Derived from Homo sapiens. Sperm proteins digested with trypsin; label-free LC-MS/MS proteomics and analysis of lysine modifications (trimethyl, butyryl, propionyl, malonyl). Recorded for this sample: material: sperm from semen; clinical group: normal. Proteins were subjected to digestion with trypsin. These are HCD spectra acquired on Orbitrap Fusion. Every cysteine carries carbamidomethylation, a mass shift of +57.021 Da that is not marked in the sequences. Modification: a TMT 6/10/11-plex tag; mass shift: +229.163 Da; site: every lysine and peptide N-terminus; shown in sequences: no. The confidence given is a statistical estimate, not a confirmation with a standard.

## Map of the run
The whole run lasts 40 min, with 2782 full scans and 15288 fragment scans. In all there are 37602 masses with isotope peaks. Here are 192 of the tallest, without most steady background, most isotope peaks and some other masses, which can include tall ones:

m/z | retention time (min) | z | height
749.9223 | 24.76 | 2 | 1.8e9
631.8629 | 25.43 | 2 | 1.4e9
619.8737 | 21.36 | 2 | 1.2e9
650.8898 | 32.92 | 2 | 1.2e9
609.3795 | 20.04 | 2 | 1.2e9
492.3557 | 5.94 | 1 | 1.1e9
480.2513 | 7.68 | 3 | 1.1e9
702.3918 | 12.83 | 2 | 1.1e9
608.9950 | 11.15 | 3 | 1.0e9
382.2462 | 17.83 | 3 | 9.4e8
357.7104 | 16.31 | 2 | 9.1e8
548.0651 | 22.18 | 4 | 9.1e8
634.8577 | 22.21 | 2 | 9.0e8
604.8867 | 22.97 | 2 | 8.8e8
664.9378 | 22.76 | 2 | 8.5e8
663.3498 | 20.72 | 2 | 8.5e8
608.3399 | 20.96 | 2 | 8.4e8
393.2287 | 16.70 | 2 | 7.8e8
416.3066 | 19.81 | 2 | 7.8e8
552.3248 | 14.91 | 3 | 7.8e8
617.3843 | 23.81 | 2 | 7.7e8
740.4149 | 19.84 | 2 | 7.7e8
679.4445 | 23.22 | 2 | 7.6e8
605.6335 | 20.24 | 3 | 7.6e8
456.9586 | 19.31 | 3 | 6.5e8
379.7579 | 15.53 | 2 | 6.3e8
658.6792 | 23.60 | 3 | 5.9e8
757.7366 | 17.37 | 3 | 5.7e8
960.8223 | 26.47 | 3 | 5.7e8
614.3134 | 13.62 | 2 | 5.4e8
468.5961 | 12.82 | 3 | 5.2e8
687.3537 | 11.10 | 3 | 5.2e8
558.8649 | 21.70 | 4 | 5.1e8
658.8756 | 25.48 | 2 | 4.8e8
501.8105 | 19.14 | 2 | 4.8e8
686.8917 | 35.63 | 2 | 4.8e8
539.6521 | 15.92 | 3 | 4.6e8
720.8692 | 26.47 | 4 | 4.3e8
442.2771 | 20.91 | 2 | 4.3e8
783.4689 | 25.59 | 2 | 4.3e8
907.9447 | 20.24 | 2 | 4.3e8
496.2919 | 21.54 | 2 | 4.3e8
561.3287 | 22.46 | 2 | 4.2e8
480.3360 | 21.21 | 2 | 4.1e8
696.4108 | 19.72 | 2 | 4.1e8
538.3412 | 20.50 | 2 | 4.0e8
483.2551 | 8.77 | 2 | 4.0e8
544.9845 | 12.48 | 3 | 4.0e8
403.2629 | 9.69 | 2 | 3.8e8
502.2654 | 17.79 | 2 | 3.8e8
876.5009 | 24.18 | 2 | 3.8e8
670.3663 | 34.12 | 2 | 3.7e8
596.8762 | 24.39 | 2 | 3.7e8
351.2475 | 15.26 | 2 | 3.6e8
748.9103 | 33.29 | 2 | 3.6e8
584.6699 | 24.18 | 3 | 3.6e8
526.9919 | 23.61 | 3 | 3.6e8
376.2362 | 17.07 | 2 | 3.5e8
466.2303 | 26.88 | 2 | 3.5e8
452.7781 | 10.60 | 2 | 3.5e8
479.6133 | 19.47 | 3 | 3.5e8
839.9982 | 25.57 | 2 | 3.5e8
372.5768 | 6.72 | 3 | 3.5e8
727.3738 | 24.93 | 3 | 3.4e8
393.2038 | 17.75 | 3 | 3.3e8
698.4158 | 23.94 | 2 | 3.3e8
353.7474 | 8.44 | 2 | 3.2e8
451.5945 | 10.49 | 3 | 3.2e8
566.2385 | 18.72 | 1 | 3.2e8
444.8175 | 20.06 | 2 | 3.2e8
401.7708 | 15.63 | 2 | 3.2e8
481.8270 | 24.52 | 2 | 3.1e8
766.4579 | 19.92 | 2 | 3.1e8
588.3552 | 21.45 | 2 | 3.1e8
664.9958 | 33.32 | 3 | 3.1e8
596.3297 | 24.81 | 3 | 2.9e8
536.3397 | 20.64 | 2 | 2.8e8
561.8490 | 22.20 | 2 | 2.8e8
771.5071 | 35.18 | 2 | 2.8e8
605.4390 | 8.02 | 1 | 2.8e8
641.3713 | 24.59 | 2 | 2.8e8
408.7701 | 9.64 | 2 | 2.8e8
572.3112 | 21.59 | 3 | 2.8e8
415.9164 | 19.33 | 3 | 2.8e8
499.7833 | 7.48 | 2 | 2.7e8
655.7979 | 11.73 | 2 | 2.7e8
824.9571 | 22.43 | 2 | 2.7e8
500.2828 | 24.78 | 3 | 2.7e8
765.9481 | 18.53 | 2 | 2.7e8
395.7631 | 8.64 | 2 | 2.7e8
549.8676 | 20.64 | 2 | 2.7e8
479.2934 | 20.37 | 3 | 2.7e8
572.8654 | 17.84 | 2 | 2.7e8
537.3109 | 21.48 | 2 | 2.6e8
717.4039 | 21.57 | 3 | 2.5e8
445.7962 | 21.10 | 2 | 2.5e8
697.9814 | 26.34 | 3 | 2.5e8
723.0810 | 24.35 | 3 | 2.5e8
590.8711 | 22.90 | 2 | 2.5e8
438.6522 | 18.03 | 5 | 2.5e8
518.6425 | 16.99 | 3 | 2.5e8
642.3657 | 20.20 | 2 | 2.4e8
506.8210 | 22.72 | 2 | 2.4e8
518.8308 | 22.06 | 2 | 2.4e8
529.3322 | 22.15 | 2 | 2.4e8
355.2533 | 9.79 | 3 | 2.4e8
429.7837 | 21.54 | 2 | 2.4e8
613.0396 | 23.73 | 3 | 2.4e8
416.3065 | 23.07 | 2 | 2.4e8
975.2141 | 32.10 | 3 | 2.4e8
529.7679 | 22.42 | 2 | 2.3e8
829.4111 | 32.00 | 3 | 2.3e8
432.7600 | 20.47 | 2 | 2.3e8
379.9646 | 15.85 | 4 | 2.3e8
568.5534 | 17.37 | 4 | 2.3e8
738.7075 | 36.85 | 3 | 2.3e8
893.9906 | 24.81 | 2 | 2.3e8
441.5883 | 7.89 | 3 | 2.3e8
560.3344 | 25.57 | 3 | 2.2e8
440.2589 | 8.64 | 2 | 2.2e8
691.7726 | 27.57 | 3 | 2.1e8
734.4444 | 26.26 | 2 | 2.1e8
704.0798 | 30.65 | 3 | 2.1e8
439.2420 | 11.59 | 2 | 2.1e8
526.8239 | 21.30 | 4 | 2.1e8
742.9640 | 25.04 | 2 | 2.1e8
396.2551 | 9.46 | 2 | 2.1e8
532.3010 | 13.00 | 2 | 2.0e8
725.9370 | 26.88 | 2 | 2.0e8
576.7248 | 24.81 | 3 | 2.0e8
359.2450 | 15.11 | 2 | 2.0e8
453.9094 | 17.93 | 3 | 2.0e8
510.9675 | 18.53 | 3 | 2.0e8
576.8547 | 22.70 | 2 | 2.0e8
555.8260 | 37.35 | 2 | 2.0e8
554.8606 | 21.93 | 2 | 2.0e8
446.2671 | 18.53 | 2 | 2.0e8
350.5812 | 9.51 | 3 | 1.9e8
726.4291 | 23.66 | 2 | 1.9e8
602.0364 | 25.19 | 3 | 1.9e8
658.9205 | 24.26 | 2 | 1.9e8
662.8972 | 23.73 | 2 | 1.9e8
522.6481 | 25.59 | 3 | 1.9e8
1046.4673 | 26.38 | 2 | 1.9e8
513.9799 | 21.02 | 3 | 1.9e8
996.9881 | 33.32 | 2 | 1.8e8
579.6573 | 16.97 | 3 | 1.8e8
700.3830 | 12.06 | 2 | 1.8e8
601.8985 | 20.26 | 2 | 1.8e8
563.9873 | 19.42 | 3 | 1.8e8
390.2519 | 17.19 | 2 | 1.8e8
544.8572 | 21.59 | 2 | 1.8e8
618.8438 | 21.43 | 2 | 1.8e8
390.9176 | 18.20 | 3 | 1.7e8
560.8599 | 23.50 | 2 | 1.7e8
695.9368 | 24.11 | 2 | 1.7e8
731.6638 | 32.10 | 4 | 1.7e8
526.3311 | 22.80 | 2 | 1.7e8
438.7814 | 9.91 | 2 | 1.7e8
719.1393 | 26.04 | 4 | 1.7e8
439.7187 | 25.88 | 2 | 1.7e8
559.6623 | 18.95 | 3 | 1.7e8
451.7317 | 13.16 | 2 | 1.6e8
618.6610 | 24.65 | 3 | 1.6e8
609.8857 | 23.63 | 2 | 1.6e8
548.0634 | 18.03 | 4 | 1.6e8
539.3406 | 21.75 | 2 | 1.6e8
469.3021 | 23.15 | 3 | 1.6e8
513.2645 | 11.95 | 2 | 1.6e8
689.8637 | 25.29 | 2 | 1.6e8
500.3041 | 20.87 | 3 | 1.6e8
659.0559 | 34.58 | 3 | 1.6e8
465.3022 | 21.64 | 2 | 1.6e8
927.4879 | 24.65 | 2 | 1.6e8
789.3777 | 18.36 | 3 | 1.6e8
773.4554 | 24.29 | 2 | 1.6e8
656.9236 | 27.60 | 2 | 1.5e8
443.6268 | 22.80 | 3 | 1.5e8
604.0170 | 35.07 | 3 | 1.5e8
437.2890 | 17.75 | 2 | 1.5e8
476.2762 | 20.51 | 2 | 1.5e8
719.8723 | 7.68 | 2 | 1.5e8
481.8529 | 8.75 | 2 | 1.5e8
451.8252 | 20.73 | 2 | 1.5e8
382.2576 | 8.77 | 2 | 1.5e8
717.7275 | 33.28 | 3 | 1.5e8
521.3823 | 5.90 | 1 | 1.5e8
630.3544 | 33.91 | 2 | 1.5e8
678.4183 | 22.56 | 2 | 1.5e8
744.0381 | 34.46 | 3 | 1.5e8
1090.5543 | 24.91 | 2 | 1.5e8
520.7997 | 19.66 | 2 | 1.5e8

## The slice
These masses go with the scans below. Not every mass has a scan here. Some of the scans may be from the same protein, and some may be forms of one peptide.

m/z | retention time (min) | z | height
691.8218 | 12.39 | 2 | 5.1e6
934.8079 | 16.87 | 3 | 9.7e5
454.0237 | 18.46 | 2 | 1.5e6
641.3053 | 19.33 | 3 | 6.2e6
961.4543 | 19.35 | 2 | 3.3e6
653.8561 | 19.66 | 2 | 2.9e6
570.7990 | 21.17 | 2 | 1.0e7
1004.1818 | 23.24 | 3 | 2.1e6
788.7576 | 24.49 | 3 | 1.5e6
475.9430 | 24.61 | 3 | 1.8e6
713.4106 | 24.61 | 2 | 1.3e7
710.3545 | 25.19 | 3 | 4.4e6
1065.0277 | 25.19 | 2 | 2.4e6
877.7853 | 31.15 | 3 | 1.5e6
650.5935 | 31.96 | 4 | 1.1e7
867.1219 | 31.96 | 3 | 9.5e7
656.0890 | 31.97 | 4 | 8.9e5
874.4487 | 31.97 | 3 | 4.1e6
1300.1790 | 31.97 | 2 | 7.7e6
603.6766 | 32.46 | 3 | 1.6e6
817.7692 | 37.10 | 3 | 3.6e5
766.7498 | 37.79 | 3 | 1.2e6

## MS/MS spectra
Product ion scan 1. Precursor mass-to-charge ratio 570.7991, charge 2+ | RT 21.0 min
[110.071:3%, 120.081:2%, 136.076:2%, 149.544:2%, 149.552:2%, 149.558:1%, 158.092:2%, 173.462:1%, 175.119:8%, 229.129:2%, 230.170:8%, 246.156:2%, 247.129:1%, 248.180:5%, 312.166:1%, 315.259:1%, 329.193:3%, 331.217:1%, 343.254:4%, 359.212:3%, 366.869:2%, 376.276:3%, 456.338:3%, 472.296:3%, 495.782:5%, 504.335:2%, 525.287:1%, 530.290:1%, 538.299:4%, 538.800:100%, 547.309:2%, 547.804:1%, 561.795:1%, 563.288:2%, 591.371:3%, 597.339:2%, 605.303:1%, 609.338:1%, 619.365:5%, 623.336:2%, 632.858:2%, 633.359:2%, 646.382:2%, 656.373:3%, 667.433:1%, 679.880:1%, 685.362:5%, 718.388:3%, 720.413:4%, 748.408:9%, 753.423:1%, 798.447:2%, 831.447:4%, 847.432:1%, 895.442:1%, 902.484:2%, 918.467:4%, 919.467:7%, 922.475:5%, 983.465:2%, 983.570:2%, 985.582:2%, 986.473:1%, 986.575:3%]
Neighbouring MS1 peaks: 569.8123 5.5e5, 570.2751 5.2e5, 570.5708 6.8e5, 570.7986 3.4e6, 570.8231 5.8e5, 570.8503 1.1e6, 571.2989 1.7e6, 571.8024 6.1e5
Likeliest peptide: ELFEM[Oxidation]AR (prob. 0.99)
Ion assignments: 175.119 (y1), 246.156 (y2), 359.212 (b1), 472.296 (b2), 619.365 (b3), 748.408 (b4), 895.442 (b5), 158.092 (y1-NH3), 229.129 (y2-NH3), 329.193 (y3-CH4SO), 605.303 (y5-CH4SO), 718.388 (y6-CH4SO), 831.447 (b5-CH4SO), 902.484 (b6-CH4SO), 331.217 (a1), 591.371 (a3), 720.413 (a4), 538.800 (precursor-CH4SO(2+)), 561.795 (precursor-H2O(2+)), 120.081 (immonium F), 230.170 (whole tag)

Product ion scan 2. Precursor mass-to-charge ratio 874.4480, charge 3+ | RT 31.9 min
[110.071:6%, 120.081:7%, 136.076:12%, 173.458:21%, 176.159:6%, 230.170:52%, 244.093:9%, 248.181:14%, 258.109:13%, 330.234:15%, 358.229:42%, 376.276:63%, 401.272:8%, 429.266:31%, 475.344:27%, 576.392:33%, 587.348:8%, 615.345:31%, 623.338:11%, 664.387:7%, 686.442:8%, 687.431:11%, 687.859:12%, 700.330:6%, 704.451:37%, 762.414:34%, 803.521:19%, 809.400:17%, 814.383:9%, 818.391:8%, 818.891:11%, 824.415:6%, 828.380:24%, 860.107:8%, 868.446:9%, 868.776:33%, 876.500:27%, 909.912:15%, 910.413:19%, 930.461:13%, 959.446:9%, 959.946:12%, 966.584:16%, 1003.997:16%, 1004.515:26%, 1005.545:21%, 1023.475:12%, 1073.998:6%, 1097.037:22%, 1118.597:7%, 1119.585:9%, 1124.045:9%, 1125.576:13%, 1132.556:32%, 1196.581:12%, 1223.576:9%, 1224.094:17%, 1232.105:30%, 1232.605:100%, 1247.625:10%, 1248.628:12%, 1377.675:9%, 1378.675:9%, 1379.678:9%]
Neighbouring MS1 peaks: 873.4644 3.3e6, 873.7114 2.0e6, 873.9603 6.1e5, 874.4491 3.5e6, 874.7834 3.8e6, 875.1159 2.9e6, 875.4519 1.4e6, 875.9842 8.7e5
Likeliest peptide: QAWFIENEEQEYVQTVK + a sodium ion in place of a proton (+21.982 Da) (site open) (prob. 0.90)
Ion assignments: 376.276 (y1), 475.344 (y2), 576.392 (y3), 704.451 (y4), 803.521 (y5), 966.584 (y6), 623.338 (y8(2+)), 687.859 (y9(2+)), 809.400 (y11(2+)), 930.461 (y13(2+)), 1003.997 (y14(2+)), 1097.037 (y15(2+)), 1132.556 (y16(2+)), 358.229 (b1), 429.266 (b2), 615.345 (b3), 762.414 (b4), 1247.625 (b8), 686.442 (y4-H2O), 687.431 (y4-NH3), 1124.045 (y16-NH3(2+)), 330.234 (a1), 401.272 (a2), 587.348 (a3), 868.446 (precursor-H2O(3+)), 868.776 (precursor-NH3(3+)), 244.093 (int. EN), 258.109 (int. EQ), 120.081 (immonium F), 136.076 (immonium Y), 230.170 (whole tag), 1248.628 (b8 13C)

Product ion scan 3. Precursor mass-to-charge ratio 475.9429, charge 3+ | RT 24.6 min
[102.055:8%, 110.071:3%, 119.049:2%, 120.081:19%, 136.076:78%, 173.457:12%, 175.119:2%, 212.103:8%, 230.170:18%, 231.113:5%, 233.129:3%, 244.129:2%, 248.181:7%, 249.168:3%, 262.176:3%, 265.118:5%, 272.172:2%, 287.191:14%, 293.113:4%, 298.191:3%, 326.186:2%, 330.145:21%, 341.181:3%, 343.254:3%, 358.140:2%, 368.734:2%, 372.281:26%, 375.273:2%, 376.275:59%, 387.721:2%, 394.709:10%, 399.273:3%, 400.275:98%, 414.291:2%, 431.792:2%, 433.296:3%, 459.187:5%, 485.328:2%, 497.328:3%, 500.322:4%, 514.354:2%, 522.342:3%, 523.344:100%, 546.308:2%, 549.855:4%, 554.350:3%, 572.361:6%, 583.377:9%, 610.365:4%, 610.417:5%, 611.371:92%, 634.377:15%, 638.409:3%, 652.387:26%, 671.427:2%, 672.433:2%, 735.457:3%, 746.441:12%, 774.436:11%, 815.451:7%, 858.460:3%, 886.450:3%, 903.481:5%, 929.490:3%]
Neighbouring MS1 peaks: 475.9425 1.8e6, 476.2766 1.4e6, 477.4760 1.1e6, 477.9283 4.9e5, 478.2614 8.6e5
Likeliest peptide: GIPNYEFK (prob. 0.99)
Ion assignments: 376.275 (y1), 523.344 (y2), 262.176 (y2(2+)), 652.387 (y3), 815.451 (y4), 929.490 (y5), 287.191 (b1), 400.275 (b2), 497.328 (b3), 611.371 (b4), 774.436 (b5), 903.481 (b6), 634.377 (y3-H2O), 886.450 (b6-NH3), 372.281 (a2), 583.377 (a4), 746.441 (a5), 212.103 (int. PN), 265.118 (int. YE-CO), 293.113 (int. YE), 102.055 (immonium E), 120.081 (immonium F), 136.076 (immonium Y), 230.170 (whole tag)

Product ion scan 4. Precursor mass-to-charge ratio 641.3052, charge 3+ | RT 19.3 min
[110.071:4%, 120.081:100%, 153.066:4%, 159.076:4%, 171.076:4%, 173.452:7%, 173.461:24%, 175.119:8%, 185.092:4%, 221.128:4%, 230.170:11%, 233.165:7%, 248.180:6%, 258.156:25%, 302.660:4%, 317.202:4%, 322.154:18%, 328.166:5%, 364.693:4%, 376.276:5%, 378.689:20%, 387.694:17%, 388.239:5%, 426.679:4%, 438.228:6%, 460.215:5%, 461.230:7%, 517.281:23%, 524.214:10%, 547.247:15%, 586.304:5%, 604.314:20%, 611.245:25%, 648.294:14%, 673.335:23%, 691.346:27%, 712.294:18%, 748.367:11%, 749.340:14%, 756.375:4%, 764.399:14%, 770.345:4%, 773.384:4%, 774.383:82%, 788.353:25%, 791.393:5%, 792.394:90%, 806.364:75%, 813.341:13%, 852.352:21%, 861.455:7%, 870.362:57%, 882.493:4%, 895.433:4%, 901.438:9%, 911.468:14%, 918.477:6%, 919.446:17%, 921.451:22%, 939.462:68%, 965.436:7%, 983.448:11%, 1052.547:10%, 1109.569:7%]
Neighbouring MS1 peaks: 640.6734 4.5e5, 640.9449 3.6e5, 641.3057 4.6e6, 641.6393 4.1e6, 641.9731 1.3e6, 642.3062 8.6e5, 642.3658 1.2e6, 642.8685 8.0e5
Likeliest peptide: SAESSTFLGTTSSDM[Oxidation]R (prob. 0.99)
Ion assignments: 175.119 (y1), 322.154 (y2), 524.214 (y4), 611.245 (y5), 712.294 (y6), 813.341 (y7), 870.362 (y8), 983.448 (y9), 317.202 (b1), 388.239 (b2), 517.281 (b3), 604.314 (b4), 691.346 (b5), 792.394 (b6), 939.462 (b7), 1052.547 (b8), 1109.569 (b9), 258.156 (y2-CH4SO), 153.066 (y2-NH3(2+)), 460.215 (y4-CH4SO), 547.247 (y5-CH4SO), 648.294 (y6-CH4SO), 749.340 (y7-CH4SO), 806.364 (y8-CH4SO), 852.352 (y8-H2O), 426.679 (y8-H2O(2+)), 919.446 (y9-CH4SO), 965.436 (y9-H2O), 586.304 (b4-H2O), 673.335 (b5-H2O), 774.383 (b6-H2O), 921.451 (b7-H2O), 764.399 (a6), 911.468 (a7), 159.076 (int. GT), 120.081 (immonium F), 230.170 (whole tag)

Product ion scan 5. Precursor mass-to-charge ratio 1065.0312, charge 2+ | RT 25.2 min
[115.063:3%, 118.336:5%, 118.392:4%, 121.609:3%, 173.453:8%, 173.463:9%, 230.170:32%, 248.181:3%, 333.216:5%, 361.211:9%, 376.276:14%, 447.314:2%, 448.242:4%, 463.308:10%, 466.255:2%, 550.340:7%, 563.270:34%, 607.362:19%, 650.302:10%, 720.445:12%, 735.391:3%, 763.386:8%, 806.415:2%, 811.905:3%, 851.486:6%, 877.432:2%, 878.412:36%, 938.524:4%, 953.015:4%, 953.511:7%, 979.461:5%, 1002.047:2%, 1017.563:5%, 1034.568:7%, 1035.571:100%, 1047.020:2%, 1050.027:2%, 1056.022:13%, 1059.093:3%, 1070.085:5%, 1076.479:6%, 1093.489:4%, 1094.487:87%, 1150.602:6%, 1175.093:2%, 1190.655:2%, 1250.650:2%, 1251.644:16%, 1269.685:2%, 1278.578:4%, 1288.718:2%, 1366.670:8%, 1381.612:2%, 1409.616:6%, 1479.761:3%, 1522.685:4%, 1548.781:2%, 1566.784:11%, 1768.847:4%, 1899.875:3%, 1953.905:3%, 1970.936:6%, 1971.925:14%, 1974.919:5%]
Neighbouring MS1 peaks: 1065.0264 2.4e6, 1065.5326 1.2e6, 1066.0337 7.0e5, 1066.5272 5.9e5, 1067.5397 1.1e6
Likeliest peptide: MSDSLDTDPSMLGSSK (prob. 0.99)
Ion assignments: 376.276 (y1), 463.308 (y2), 550.340 (y3), 607.362 (y4), 720.445 (y5), 851.486 (y6), 938.524 (y7), 1035.571 (y8), 1150.602 (y9), 1251.644 (y10), 1366.670 (y11), 1479.761 (y12), 1566.784 (y13), 1768.847 (y15), 361.211 (b1), 448.242 (b2), 563.270 (b3), 650.302 (b4), 763.386 (b5), 878.412 (b6), 979.461 (b7), 1094.487 (b8), 1278.578 (b10), 1409.616 (b11), 1522.685 (b12), 1017.563 (y8-H2O), 1548.781 (y13-H2O), 1076.479 (b8-H2O), 333.216 (a1), 735.391 (a5), 1381.612 (a11), 1056.022 (precursor-H2O(2+)), 230.170 (whole tag)

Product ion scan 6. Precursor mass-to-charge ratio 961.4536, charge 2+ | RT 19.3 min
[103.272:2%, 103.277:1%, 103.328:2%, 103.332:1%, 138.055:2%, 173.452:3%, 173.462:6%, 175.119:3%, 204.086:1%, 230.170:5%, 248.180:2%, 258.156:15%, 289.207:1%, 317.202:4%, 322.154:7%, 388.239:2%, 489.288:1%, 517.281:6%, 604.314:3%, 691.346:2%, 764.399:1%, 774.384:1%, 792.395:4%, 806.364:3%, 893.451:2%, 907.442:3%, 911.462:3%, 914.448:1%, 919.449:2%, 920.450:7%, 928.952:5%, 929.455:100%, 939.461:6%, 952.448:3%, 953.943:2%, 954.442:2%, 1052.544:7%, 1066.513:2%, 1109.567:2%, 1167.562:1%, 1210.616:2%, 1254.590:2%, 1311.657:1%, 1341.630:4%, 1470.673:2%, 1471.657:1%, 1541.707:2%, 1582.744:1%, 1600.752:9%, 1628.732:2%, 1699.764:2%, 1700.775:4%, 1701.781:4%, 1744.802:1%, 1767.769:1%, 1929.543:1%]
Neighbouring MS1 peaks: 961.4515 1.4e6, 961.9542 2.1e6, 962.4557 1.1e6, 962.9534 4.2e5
Same neutral mass as scan 4, at another charge and at about the same time. Shared peaks include that scan's b4, b5, b6, b7, b8, b9, y1 and y2.
Likeliest peptide: SAESSTFLGTTSSDM[Oxidation]R (prob. 0.99)
Ion assignments: 175.119 (y1), 322.154 (y2), 317.202 (b1), 388.239 (b2), 517.281 (b3), 604.314 (b4), 691.346 (b5), 792.395 (b6), 939.461 (b7), 1052.544 (b8), 1109.567 (b9), 1210.616 (b10), 1311.657 (b11), 1600.752 (b14), 258.156 (y2-CH4SO), 806.364 (y8-CH4SO), 919.449 (y9-CH4SO), 1066.513 (y10-CH4SO), 1167.562 (y11-CH4SO), 1254.590 (y12-CH4SO), 1341.630 (y13-CH4SO), 1470.673 (y14-CH4SO), 1541.707 (y15-CH4SO), 774.384 (b6-H2O), 1582.744 (b14-H2O), 289.207 (a1), 489.288 (a3), 764.399 (a6), 911.462 (a7), 929.455 (precursor-CH4SO(2+)), 952.448 (precursor-H2O(2+)), 230.170 (whole tag)

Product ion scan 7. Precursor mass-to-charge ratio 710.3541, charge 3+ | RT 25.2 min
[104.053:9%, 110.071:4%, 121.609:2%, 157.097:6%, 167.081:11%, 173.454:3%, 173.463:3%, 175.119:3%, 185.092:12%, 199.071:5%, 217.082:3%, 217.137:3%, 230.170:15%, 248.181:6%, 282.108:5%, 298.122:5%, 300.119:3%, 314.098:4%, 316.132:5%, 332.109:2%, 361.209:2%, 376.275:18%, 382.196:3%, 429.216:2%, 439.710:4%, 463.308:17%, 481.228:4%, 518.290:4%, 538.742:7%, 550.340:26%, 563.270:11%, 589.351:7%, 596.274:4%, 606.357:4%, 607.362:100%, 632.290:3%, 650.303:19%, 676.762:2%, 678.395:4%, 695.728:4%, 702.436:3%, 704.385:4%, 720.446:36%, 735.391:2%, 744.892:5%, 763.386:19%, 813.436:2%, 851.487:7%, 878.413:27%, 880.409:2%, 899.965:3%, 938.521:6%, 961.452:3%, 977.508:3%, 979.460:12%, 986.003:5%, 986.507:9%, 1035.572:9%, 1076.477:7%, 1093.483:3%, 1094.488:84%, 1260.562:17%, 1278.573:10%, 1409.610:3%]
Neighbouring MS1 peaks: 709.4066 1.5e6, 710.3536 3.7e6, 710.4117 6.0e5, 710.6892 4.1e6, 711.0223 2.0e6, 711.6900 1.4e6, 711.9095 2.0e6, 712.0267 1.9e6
The same neutral mass as scan 5, at another charge and at about the same time. Shared peaks include that scan's y1, y2, y3, y4, y5, y6, y7 and y8.
Likeliest peptide: MSDSLDTDPSMLGSSK (prob. 0.99)
Ion assignments: 376.275 (y1), 463.308 (y2), 550.340 (y3), 607.362 (y4), 720.446 (y5), 851.487 (y6), 938.521 (y7), 1035.572 (y8), 518.290 (y8(2+)), 361.209 (b1), 563.270 (b3), 650.303 (b4), 763.386 (b5), 878.413 (b6), 979.460 (b7), 1094.488 (b8), 1278.573 (b10), 1409.610 (b11), 589.351 (y4-H2O), 702.436 (y5-H2O), 632.290 (b4-H2O), 961.452 (b7-H2O), 1076.477 (b8-H2O), 1260.562 (b10-H2O), 735.391 (a5), 157.097 (int. PS-CO), 167.081 (int. PS-H2O), 185.092 (int. PS), 199.071 (int. DT-H2O), 217.082 (int. DT), 282.108 (int. DPS-H2O), 298.122 (int. PSM-H2O), 300.119 (int. DPS), 314.098 (int. DTD-H2O), 316.132 (int. PSM), 332.109 (int. DTD), 429.216 (int. PSML), 104.053 (immonium M), 230.170 (whole tag)

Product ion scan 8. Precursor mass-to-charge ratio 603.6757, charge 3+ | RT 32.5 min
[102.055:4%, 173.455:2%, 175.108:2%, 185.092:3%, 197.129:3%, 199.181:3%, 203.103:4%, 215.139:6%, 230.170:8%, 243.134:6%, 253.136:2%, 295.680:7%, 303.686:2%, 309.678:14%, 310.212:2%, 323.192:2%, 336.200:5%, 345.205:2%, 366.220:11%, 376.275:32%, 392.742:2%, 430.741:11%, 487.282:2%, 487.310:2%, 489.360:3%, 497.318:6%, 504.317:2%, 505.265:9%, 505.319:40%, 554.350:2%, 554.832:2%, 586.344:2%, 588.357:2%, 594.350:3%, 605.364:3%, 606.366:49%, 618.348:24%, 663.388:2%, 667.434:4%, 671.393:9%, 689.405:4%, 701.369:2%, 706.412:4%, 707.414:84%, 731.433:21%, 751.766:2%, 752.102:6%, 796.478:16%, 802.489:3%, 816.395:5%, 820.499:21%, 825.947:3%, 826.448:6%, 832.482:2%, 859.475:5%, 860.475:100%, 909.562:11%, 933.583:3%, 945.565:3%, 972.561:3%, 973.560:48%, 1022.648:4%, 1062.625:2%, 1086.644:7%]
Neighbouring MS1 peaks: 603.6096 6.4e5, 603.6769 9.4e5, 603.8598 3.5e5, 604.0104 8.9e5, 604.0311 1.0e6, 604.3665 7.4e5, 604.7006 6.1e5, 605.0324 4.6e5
Likeliest peptide: unassigned

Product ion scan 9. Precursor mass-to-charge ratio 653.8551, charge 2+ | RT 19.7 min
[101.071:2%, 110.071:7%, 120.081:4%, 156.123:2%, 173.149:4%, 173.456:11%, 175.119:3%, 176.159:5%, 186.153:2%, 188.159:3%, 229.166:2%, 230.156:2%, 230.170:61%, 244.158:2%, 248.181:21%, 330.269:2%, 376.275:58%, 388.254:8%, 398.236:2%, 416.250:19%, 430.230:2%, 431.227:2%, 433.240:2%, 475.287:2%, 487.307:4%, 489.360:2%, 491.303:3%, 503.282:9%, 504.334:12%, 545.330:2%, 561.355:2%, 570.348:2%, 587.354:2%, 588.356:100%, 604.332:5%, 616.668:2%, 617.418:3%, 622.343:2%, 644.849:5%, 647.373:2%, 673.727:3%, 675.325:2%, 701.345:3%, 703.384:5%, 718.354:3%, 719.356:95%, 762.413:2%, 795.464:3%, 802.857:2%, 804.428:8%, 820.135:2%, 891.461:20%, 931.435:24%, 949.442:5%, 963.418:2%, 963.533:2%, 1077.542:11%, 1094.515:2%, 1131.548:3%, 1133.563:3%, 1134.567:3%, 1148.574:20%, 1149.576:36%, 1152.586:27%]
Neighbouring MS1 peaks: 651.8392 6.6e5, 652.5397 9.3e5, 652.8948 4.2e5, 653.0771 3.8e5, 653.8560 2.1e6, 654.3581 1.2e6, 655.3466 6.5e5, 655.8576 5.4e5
Likeliest peptide: WSTDPDK (prob. 0.99)
Ion assignments: 376.275 (y1), 491.303 (y2), 588.356 (y3), 703.384 (y4), 804.428 (y5), 891.461 (y6), 416.250 (b1), 503.282 (b2), 604.332 (b3), 719.356 (b4), 931.435 (b6), 570.348 (y3-H2O), 701.345 (b4-H2O), 388.254 (a1), 475.287 (a2), 644.849 (precursor-H2O(2+)), 230.170 (whole tag)

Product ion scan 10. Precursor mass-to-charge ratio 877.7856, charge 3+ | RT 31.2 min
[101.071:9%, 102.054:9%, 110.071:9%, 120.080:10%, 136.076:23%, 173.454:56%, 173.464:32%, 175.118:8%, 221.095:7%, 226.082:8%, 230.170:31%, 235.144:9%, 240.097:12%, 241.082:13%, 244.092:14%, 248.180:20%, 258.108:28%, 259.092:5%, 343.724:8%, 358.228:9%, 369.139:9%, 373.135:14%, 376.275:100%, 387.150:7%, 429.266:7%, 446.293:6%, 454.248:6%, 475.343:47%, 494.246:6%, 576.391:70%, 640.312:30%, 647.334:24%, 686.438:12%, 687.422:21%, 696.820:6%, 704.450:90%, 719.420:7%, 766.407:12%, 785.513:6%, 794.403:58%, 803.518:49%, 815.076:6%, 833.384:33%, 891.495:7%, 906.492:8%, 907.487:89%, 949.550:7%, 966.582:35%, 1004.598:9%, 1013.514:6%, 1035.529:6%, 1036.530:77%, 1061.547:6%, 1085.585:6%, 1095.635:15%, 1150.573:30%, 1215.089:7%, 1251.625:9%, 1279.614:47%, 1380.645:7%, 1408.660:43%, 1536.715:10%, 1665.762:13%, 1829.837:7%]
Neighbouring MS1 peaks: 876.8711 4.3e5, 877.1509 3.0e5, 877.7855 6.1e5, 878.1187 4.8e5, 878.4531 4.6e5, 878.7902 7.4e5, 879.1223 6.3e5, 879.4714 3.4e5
Relative to scan 2, the neutral mass is about 10.01 Da heavier. Shared peaks include that scan's b1, b2, y1, y2, y3, y4, y5 and y6.
Likeliest peptide: QAW[Dioxidation]FIENEEQEYVQTVK (prob. 0.90)
Ion assignments: 376.275 (y1), 475.343 (y2), 576.391 (y3), 704.450 (y4), 803.518 (y5), 966.582 (y6), 358.228 (b1), 429.266 (b2), 647.334 (b3), 794.403 (b4), 907.487 (b5), 1036.530 (b6), 1150.573 (b7), 1279.614 (b8), 1408.660 (b9), 1536.715 (b10), 1665.762 (b11), 686.438 (y4-H2O), 687.422 (y4-NH3), 343.724 (y4-H2O(2+)), 785.513 (y5-H2O), 949.550 (y6-NH3), 766.407 (a4), 1251.625 (a8), 226.082 (int. EN-H2O), 240.097 (int. EQ-H2O), 241.082 (int. EE-H2O), 244.092 (int. EN), 258.108 (int. EQ), 259.092 (int. EE), 369.139 (int. EEQ-H2O), 373.135 (int. ENE), 387.150 (int. EEQ), 101.071 (immonium Q), 102.054 (immonium E), 120.080 (immonium F), 136.076 (immonium Y), 230.170 (whole tag)

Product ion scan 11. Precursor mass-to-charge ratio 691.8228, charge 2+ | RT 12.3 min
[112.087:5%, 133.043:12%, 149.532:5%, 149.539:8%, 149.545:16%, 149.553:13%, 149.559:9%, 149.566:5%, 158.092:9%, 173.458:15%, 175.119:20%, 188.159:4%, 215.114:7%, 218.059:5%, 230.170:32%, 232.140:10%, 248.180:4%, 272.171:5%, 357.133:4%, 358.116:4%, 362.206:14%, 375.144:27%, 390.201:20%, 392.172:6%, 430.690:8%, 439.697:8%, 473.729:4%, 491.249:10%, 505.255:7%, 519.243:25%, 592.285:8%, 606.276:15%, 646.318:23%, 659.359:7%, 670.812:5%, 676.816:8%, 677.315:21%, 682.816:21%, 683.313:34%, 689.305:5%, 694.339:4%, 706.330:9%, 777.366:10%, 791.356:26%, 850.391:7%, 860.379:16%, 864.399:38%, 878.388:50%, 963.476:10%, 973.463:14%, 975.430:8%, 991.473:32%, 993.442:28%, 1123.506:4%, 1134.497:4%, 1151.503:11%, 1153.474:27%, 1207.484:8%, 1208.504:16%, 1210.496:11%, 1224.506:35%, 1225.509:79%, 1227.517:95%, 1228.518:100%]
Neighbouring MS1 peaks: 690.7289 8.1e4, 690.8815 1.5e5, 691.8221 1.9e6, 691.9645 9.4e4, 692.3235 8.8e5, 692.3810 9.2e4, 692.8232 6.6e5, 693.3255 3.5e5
Likeliest peptide: CESANSICGR (prob. 0.99)
Ion assignments: 175.119 (y1), 232.140 (y2), 392.172 (y3), 505.255 (y4), 592.285 (y5), 706.330 (y6), 777.366 (y7), 864.399 (y8), 993.442 (y9), 390.201 (b1), 519.243 (b2), 606.276 (b3), 677.315 (b4), 791.356 (b5), 878.388 (b6), 991.473 (b7), 1151.503 (b8), 158.092 (y1-NH3), 215.114 (y2-NH3), 375.144 (y3-NH3), 689.305 (y6-NH3), 975.430 (y9-H2O), 860.379 (b6-H2O), 973.463 (b7-H2O), 362.206 (a1), 491.249 (a2), 850.391 (a6), 963.476 (a7), 1123.506 (a8), 682.816 (precursor-H2O(2+)), 683.313 (precursor-NH3(2+)), 218.059 (int. CG), 112.087 (immonium R-NH3), 133.043 (immonium C(cam)), 230.170 (whole tag)

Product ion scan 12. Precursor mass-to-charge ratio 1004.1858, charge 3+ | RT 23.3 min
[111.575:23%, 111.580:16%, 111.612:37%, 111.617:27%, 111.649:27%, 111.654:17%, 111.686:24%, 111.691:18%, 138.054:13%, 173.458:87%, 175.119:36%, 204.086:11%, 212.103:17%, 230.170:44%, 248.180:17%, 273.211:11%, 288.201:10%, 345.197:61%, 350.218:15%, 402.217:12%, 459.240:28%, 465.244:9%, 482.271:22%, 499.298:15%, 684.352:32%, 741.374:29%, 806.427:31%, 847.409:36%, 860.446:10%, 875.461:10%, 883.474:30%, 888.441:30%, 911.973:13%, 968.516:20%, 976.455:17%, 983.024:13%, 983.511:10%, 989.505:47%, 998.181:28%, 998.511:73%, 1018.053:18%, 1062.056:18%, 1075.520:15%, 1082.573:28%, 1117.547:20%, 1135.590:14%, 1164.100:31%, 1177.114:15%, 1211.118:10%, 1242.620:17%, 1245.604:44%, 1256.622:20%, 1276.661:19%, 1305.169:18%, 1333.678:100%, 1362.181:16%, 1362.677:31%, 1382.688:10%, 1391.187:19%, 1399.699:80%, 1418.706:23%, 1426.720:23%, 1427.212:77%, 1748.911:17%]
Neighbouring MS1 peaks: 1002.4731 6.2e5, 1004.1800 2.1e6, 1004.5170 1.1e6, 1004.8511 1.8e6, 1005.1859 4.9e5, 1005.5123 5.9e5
Likeliest peptide: DGGPQGFTQQPLRPNLVETSCPNIR (prob. 0.99)
Ion assignments: 175.119 (y1), 288.201 (y2), 499.298 (y4), 847.409 (y7), 976.455 (y8), 1075.520 (y9), 1399.699 (y12), 883.474 (y15(2+)), 1062.056 (y18(2+)), 1135.590 (y19(2+)), 1164.100 (y20(2+)), 1276.661 (y22(2+)), 1333.678 (y24(2+)), 345.197 (b1), 402.217 (b2), 459.240 (b3), 684.352 (b5), 741.374 (b6), 888.441 (b7), 1117.547 (b9), 1245.604 (b10), 806.427 (b13(2+)), 911.973 (b15(2+)), 968.516 (b16(2+)), 1018.053 (b17(2+)), 1082.573 (b18(2+)), 1256.622 (b21(2+)), 1362.181 (b23(2+)), 1418.706 (b24(2+)), 482.271 (y4-NH3), 1748.911 (y15-NH3), 860.446 (a7), 998.181 (precursor-H2O(3+)), 998.511 (precursor-NH3(3+)), 212.103 (int. PN), 230.170 (whole tag), 1362.677 (b23(2+) 13C)

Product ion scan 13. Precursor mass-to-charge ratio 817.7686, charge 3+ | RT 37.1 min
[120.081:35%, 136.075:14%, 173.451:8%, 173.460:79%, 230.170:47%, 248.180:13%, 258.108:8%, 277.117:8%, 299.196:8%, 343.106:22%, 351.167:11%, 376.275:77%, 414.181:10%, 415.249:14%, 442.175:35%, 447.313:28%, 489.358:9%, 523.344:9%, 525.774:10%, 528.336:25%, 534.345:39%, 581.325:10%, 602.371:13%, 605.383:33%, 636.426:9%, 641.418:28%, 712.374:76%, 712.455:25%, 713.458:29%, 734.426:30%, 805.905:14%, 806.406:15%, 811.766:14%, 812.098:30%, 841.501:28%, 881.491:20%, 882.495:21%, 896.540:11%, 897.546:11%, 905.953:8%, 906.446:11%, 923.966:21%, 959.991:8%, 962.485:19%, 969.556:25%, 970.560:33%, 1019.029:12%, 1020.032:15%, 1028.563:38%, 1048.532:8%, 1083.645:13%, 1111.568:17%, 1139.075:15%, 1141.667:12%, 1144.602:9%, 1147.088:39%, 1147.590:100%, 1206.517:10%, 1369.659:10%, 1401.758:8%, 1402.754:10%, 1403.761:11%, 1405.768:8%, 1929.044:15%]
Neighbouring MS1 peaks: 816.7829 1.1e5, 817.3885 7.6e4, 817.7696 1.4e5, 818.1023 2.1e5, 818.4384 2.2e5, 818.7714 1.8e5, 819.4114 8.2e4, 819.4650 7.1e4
Likeliest peptide: GQLLAEQLGFDFFEASAK with a sodium ion in place of a proton (+21.982 Da) (unlocalised) (prob. 0.90)
Ion assignments: 376.275 (y1), 447.313 (y2), 534.345 (y3), 605.383 (y4), 734.426 (y5), 881.491 (y6), 1028.563 (y7), 1369.659 (y10), 805.905 (y12(2+)), 905.953 (y14(2+)), 962.485 (y15(2+)), 1019.029 (y16(2+)), 415.249 (b2), 528.336 (b3), 641.418 (b4), 712.455 (b5), 841.501 (b6), 969.556 (b7), 811.766 (precursor-H2O(3+)), 812.098 (precursor-NH3(3+)), 120.081 (immonium F), 230.170 (whole tag), 806.406 (y12(2+) 13C), 882.495 (y6 13C)

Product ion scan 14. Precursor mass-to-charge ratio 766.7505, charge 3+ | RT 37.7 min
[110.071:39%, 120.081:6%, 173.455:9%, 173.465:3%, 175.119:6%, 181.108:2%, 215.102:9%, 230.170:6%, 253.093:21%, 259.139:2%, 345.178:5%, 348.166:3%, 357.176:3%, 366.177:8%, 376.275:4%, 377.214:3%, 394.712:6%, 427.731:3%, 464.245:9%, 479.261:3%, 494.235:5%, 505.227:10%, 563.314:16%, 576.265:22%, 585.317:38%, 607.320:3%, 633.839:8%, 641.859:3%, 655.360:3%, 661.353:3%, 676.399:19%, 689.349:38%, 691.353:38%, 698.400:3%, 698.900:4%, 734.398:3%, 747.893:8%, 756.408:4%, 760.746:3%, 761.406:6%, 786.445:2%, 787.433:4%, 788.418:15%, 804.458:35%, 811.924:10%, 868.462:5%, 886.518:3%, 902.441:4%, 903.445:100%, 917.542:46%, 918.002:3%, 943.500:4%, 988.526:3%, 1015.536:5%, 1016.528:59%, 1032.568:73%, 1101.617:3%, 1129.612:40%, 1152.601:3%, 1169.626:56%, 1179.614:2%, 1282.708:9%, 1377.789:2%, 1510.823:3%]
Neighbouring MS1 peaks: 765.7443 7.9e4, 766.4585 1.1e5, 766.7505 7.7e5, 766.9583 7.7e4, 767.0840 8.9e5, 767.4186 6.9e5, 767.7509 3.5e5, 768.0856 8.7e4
Likeliest peptide: CDAIVDLIHDIQIVSTTR (prob. 0.99)
Ion assignments: 175.119 (y1), 377.214 (y3), 464.245 (y4), 563.314 (y5), 676.399 (y6), 804.458 (y7), 917.542 (y8), 1032.568 (y9), 1169.626 (y10), 585.317 (y10(2+)), 1282.708 (y11), 641.859 (y11(2+)), 698.400 (y12(2+)), 1510.823 (y13), 505.227 (b2), 576.265 (b3), 689.349 (b4), 788.418 (b5), 903.445 (b6), 1016.528 (b7), 1129.612 (b8), 633.839 (b9(2+)), 691.353 (b10(2+)), 747.893 (b11(2+)), 811.924 (b12(2+)), 868.462 (b13(2+)), 918.002 (b14(2+)), 259.139 (y2-NH3), 786.445 (y7-H2O), 787.433 (y7-NH3), 1015.536 (y9-NH3), 1152.601 (y10-NH3), 1377.789 (y12-H2O), 661.353 (a4), 1101.617 (a8), 760.746 (precursor-H2O(3+)), 215.102 (int. VD), 253.093 (int. HD), 357.176 (int. DIQ), 366.177 (int. IHD), 479.261 (int. DLIH), 494.235 (int. HDIQ), 110.071 (immonium H), 230.170 (whole tag), 698.900 (y12(2+) 13C)

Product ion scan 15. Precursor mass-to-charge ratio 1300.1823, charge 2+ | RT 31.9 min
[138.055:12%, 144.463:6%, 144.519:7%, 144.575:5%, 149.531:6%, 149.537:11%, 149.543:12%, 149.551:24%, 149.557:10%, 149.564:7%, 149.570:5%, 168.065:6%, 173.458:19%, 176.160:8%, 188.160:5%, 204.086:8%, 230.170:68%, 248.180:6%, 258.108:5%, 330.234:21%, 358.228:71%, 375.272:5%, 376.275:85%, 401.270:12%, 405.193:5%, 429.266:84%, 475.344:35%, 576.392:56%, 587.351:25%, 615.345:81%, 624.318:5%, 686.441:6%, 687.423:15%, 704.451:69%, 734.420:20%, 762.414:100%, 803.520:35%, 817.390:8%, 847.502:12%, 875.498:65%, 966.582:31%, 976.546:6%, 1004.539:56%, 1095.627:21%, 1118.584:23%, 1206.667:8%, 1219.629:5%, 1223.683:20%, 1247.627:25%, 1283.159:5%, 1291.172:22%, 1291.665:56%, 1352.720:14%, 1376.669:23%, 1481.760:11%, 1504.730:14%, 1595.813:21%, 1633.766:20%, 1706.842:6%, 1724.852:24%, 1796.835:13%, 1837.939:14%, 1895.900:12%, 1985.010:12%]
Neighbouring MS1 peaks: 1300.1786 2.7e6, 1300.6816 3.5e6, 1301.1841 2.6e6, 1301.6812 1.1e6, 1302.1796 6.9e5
Against scan 2, this peptide measures about 21.97 Da lighter. Recurring here: that scan's b4, b8, y1, y2, y3, y4, y5 and y6.
Likeliest peptide: QAWFIENEEQEYVQTVK (prob. 0.99)
Ion assignments: 376.275 (y1), 475.344 (y2), 576.392 (y3), 704.451 (y4), 803.520 (y5), 966.582 (y6), 1095.627 (y7), 1223.683 (y8), 1352.720 (y9), 1481.760 (y10), 1595.813 (y11), 1724.852 (y12), 1837.939 (y13), 1985.010 (y14), 358.228 (b1), 429.266 (b2), 615.345 (b3), 762.414 (b4), 875.498 (b5), 1004.539 (b6), 1118.584 (b7), 1247.627 (b8), 1376.669 (b9), 1504.730 (b10), 1633.766 (b11), 1796.835 (b12), 1895.900 (b13), 686.441 (y4-H2O), 687.423 (y4-NH3), 1206.667 (y8-NH3), 1706.842 (y12-H2O), 330.234 (a1), 401.270 (a2), 587.351 (a3), 734.420 (a4), 847.502 (a5), 976.546 (a6), 1219.629 (a8), 1291.172 (precursor-H2O(2+)), 1291.665 (precursor-NH3(2+)), 258.108 (int. EQ), 405.193 (int. AWF), 230.170 (whole tag)

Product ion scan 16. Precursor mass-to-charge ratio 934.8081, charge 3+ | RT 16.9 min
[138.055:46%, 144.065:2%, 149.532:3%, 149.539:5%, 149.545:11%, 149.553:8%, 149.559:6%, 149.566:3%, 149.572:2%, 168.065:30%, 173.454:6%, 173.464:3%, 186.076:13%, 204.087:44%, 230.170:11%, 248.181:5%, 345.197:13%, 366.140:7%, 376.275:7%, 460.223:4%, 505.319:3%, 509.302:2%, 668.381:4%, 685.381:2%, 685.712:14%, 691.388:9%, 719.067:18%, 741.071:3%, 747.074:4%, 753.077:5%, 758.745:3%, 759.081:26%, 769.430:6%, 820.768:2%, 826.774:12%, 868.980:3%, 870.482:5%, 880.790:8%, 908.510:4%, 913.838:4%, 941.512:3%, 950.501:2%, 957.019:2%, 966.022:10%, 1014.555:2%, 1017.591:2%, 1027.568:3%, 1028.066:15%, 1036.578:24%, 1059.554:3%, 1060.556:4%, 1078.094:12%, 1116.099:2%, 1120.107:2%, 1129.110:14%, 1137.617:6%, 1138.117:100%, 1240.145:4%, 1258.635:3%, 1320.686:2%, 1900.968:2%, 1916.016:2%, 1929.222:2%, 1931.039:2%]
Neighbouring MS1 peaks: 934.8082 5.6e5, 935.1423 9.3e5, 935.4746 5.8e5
Likeliest peptide: none found

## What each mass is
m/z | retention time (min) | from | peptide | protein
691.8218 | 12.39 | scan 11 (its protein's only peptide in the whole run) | CESANSICGR | ADAM30 (rests on one peptide)
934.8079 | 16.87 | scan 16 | unassigned | -
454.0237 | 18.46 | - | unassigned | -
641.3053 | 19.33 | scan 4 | SAESSTFLGTTSSDM[Oxidation]R | EQTN
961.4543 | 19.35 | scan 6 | SAESSTFLGTTSSDM[Oxidation]R | EQTN
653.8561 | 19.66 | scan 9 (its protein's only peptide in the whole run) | WSTDPDK | FUCA1 (rests on one peptide)
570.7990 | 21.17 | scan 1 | ELFEM[Oxidation]AR | PSMC2
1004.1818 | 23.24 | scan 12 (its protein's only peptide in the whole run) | DGGPQGFTQQPLRPNLVETSCPNIR | DPP8 (rests on one peptide)
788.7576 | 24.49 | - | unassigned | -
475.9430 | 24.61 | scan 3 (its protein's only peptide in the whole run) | GIPNYEFK | UFD1 (rests on one peptide)
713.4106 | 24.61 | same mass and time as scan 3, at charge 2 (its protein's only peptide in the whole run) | GIPNYEFK | UFD1 (rests on one peptide)
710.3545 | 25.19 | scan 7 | MSDSLDTDPSMLGSSK | RAB3B
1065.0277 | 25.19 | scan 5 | MSDSLDTDPSMLGSSK | RAB3B
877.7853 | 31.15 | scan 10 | QAW[Dioxidation]FIENEEQEYVQTVK | ANXA1
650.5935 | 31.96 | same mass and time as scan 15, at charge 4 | QAWFIENEEQEYVQTVK | ANXA1
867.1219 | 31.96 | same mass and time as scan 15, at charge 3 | QAWFIENEEQEYVQTVK | ANXA1
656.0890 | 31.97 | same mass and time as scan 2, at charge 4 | QAWFIENEEQEYVQTVK with a sodium ion in place of a proton (+21.982 Da); the site is not settled | ANXA1
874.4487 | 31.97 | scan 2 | QAWFIENEEQEYVQTVK, carrying a sodium ion in place of a proton (+21.982 Da) at an undetermined site | ANXA1
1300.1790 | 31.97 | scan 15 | QAWFIENEEQEYVQTVK | ANXA1
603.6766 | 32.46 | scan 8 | unassigned | -
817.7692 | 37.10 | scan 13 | GQLLAEQLGFDFFEASAK plus a sodium ion in place of a proton (+21.982 Da), site not determined | RAB3B
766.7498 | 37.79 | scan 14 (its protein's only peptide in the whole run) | CDAIVDLIHDIQIVSTTR | NUP210 (rests on one peptide)

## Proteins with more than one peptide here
- Scans 5, 7 and 13: 2 peptides of Ras-related protein Rab-3B (RAB3B, P20337). These scans cover residues 150-167 and 187-202 of its 219 residues.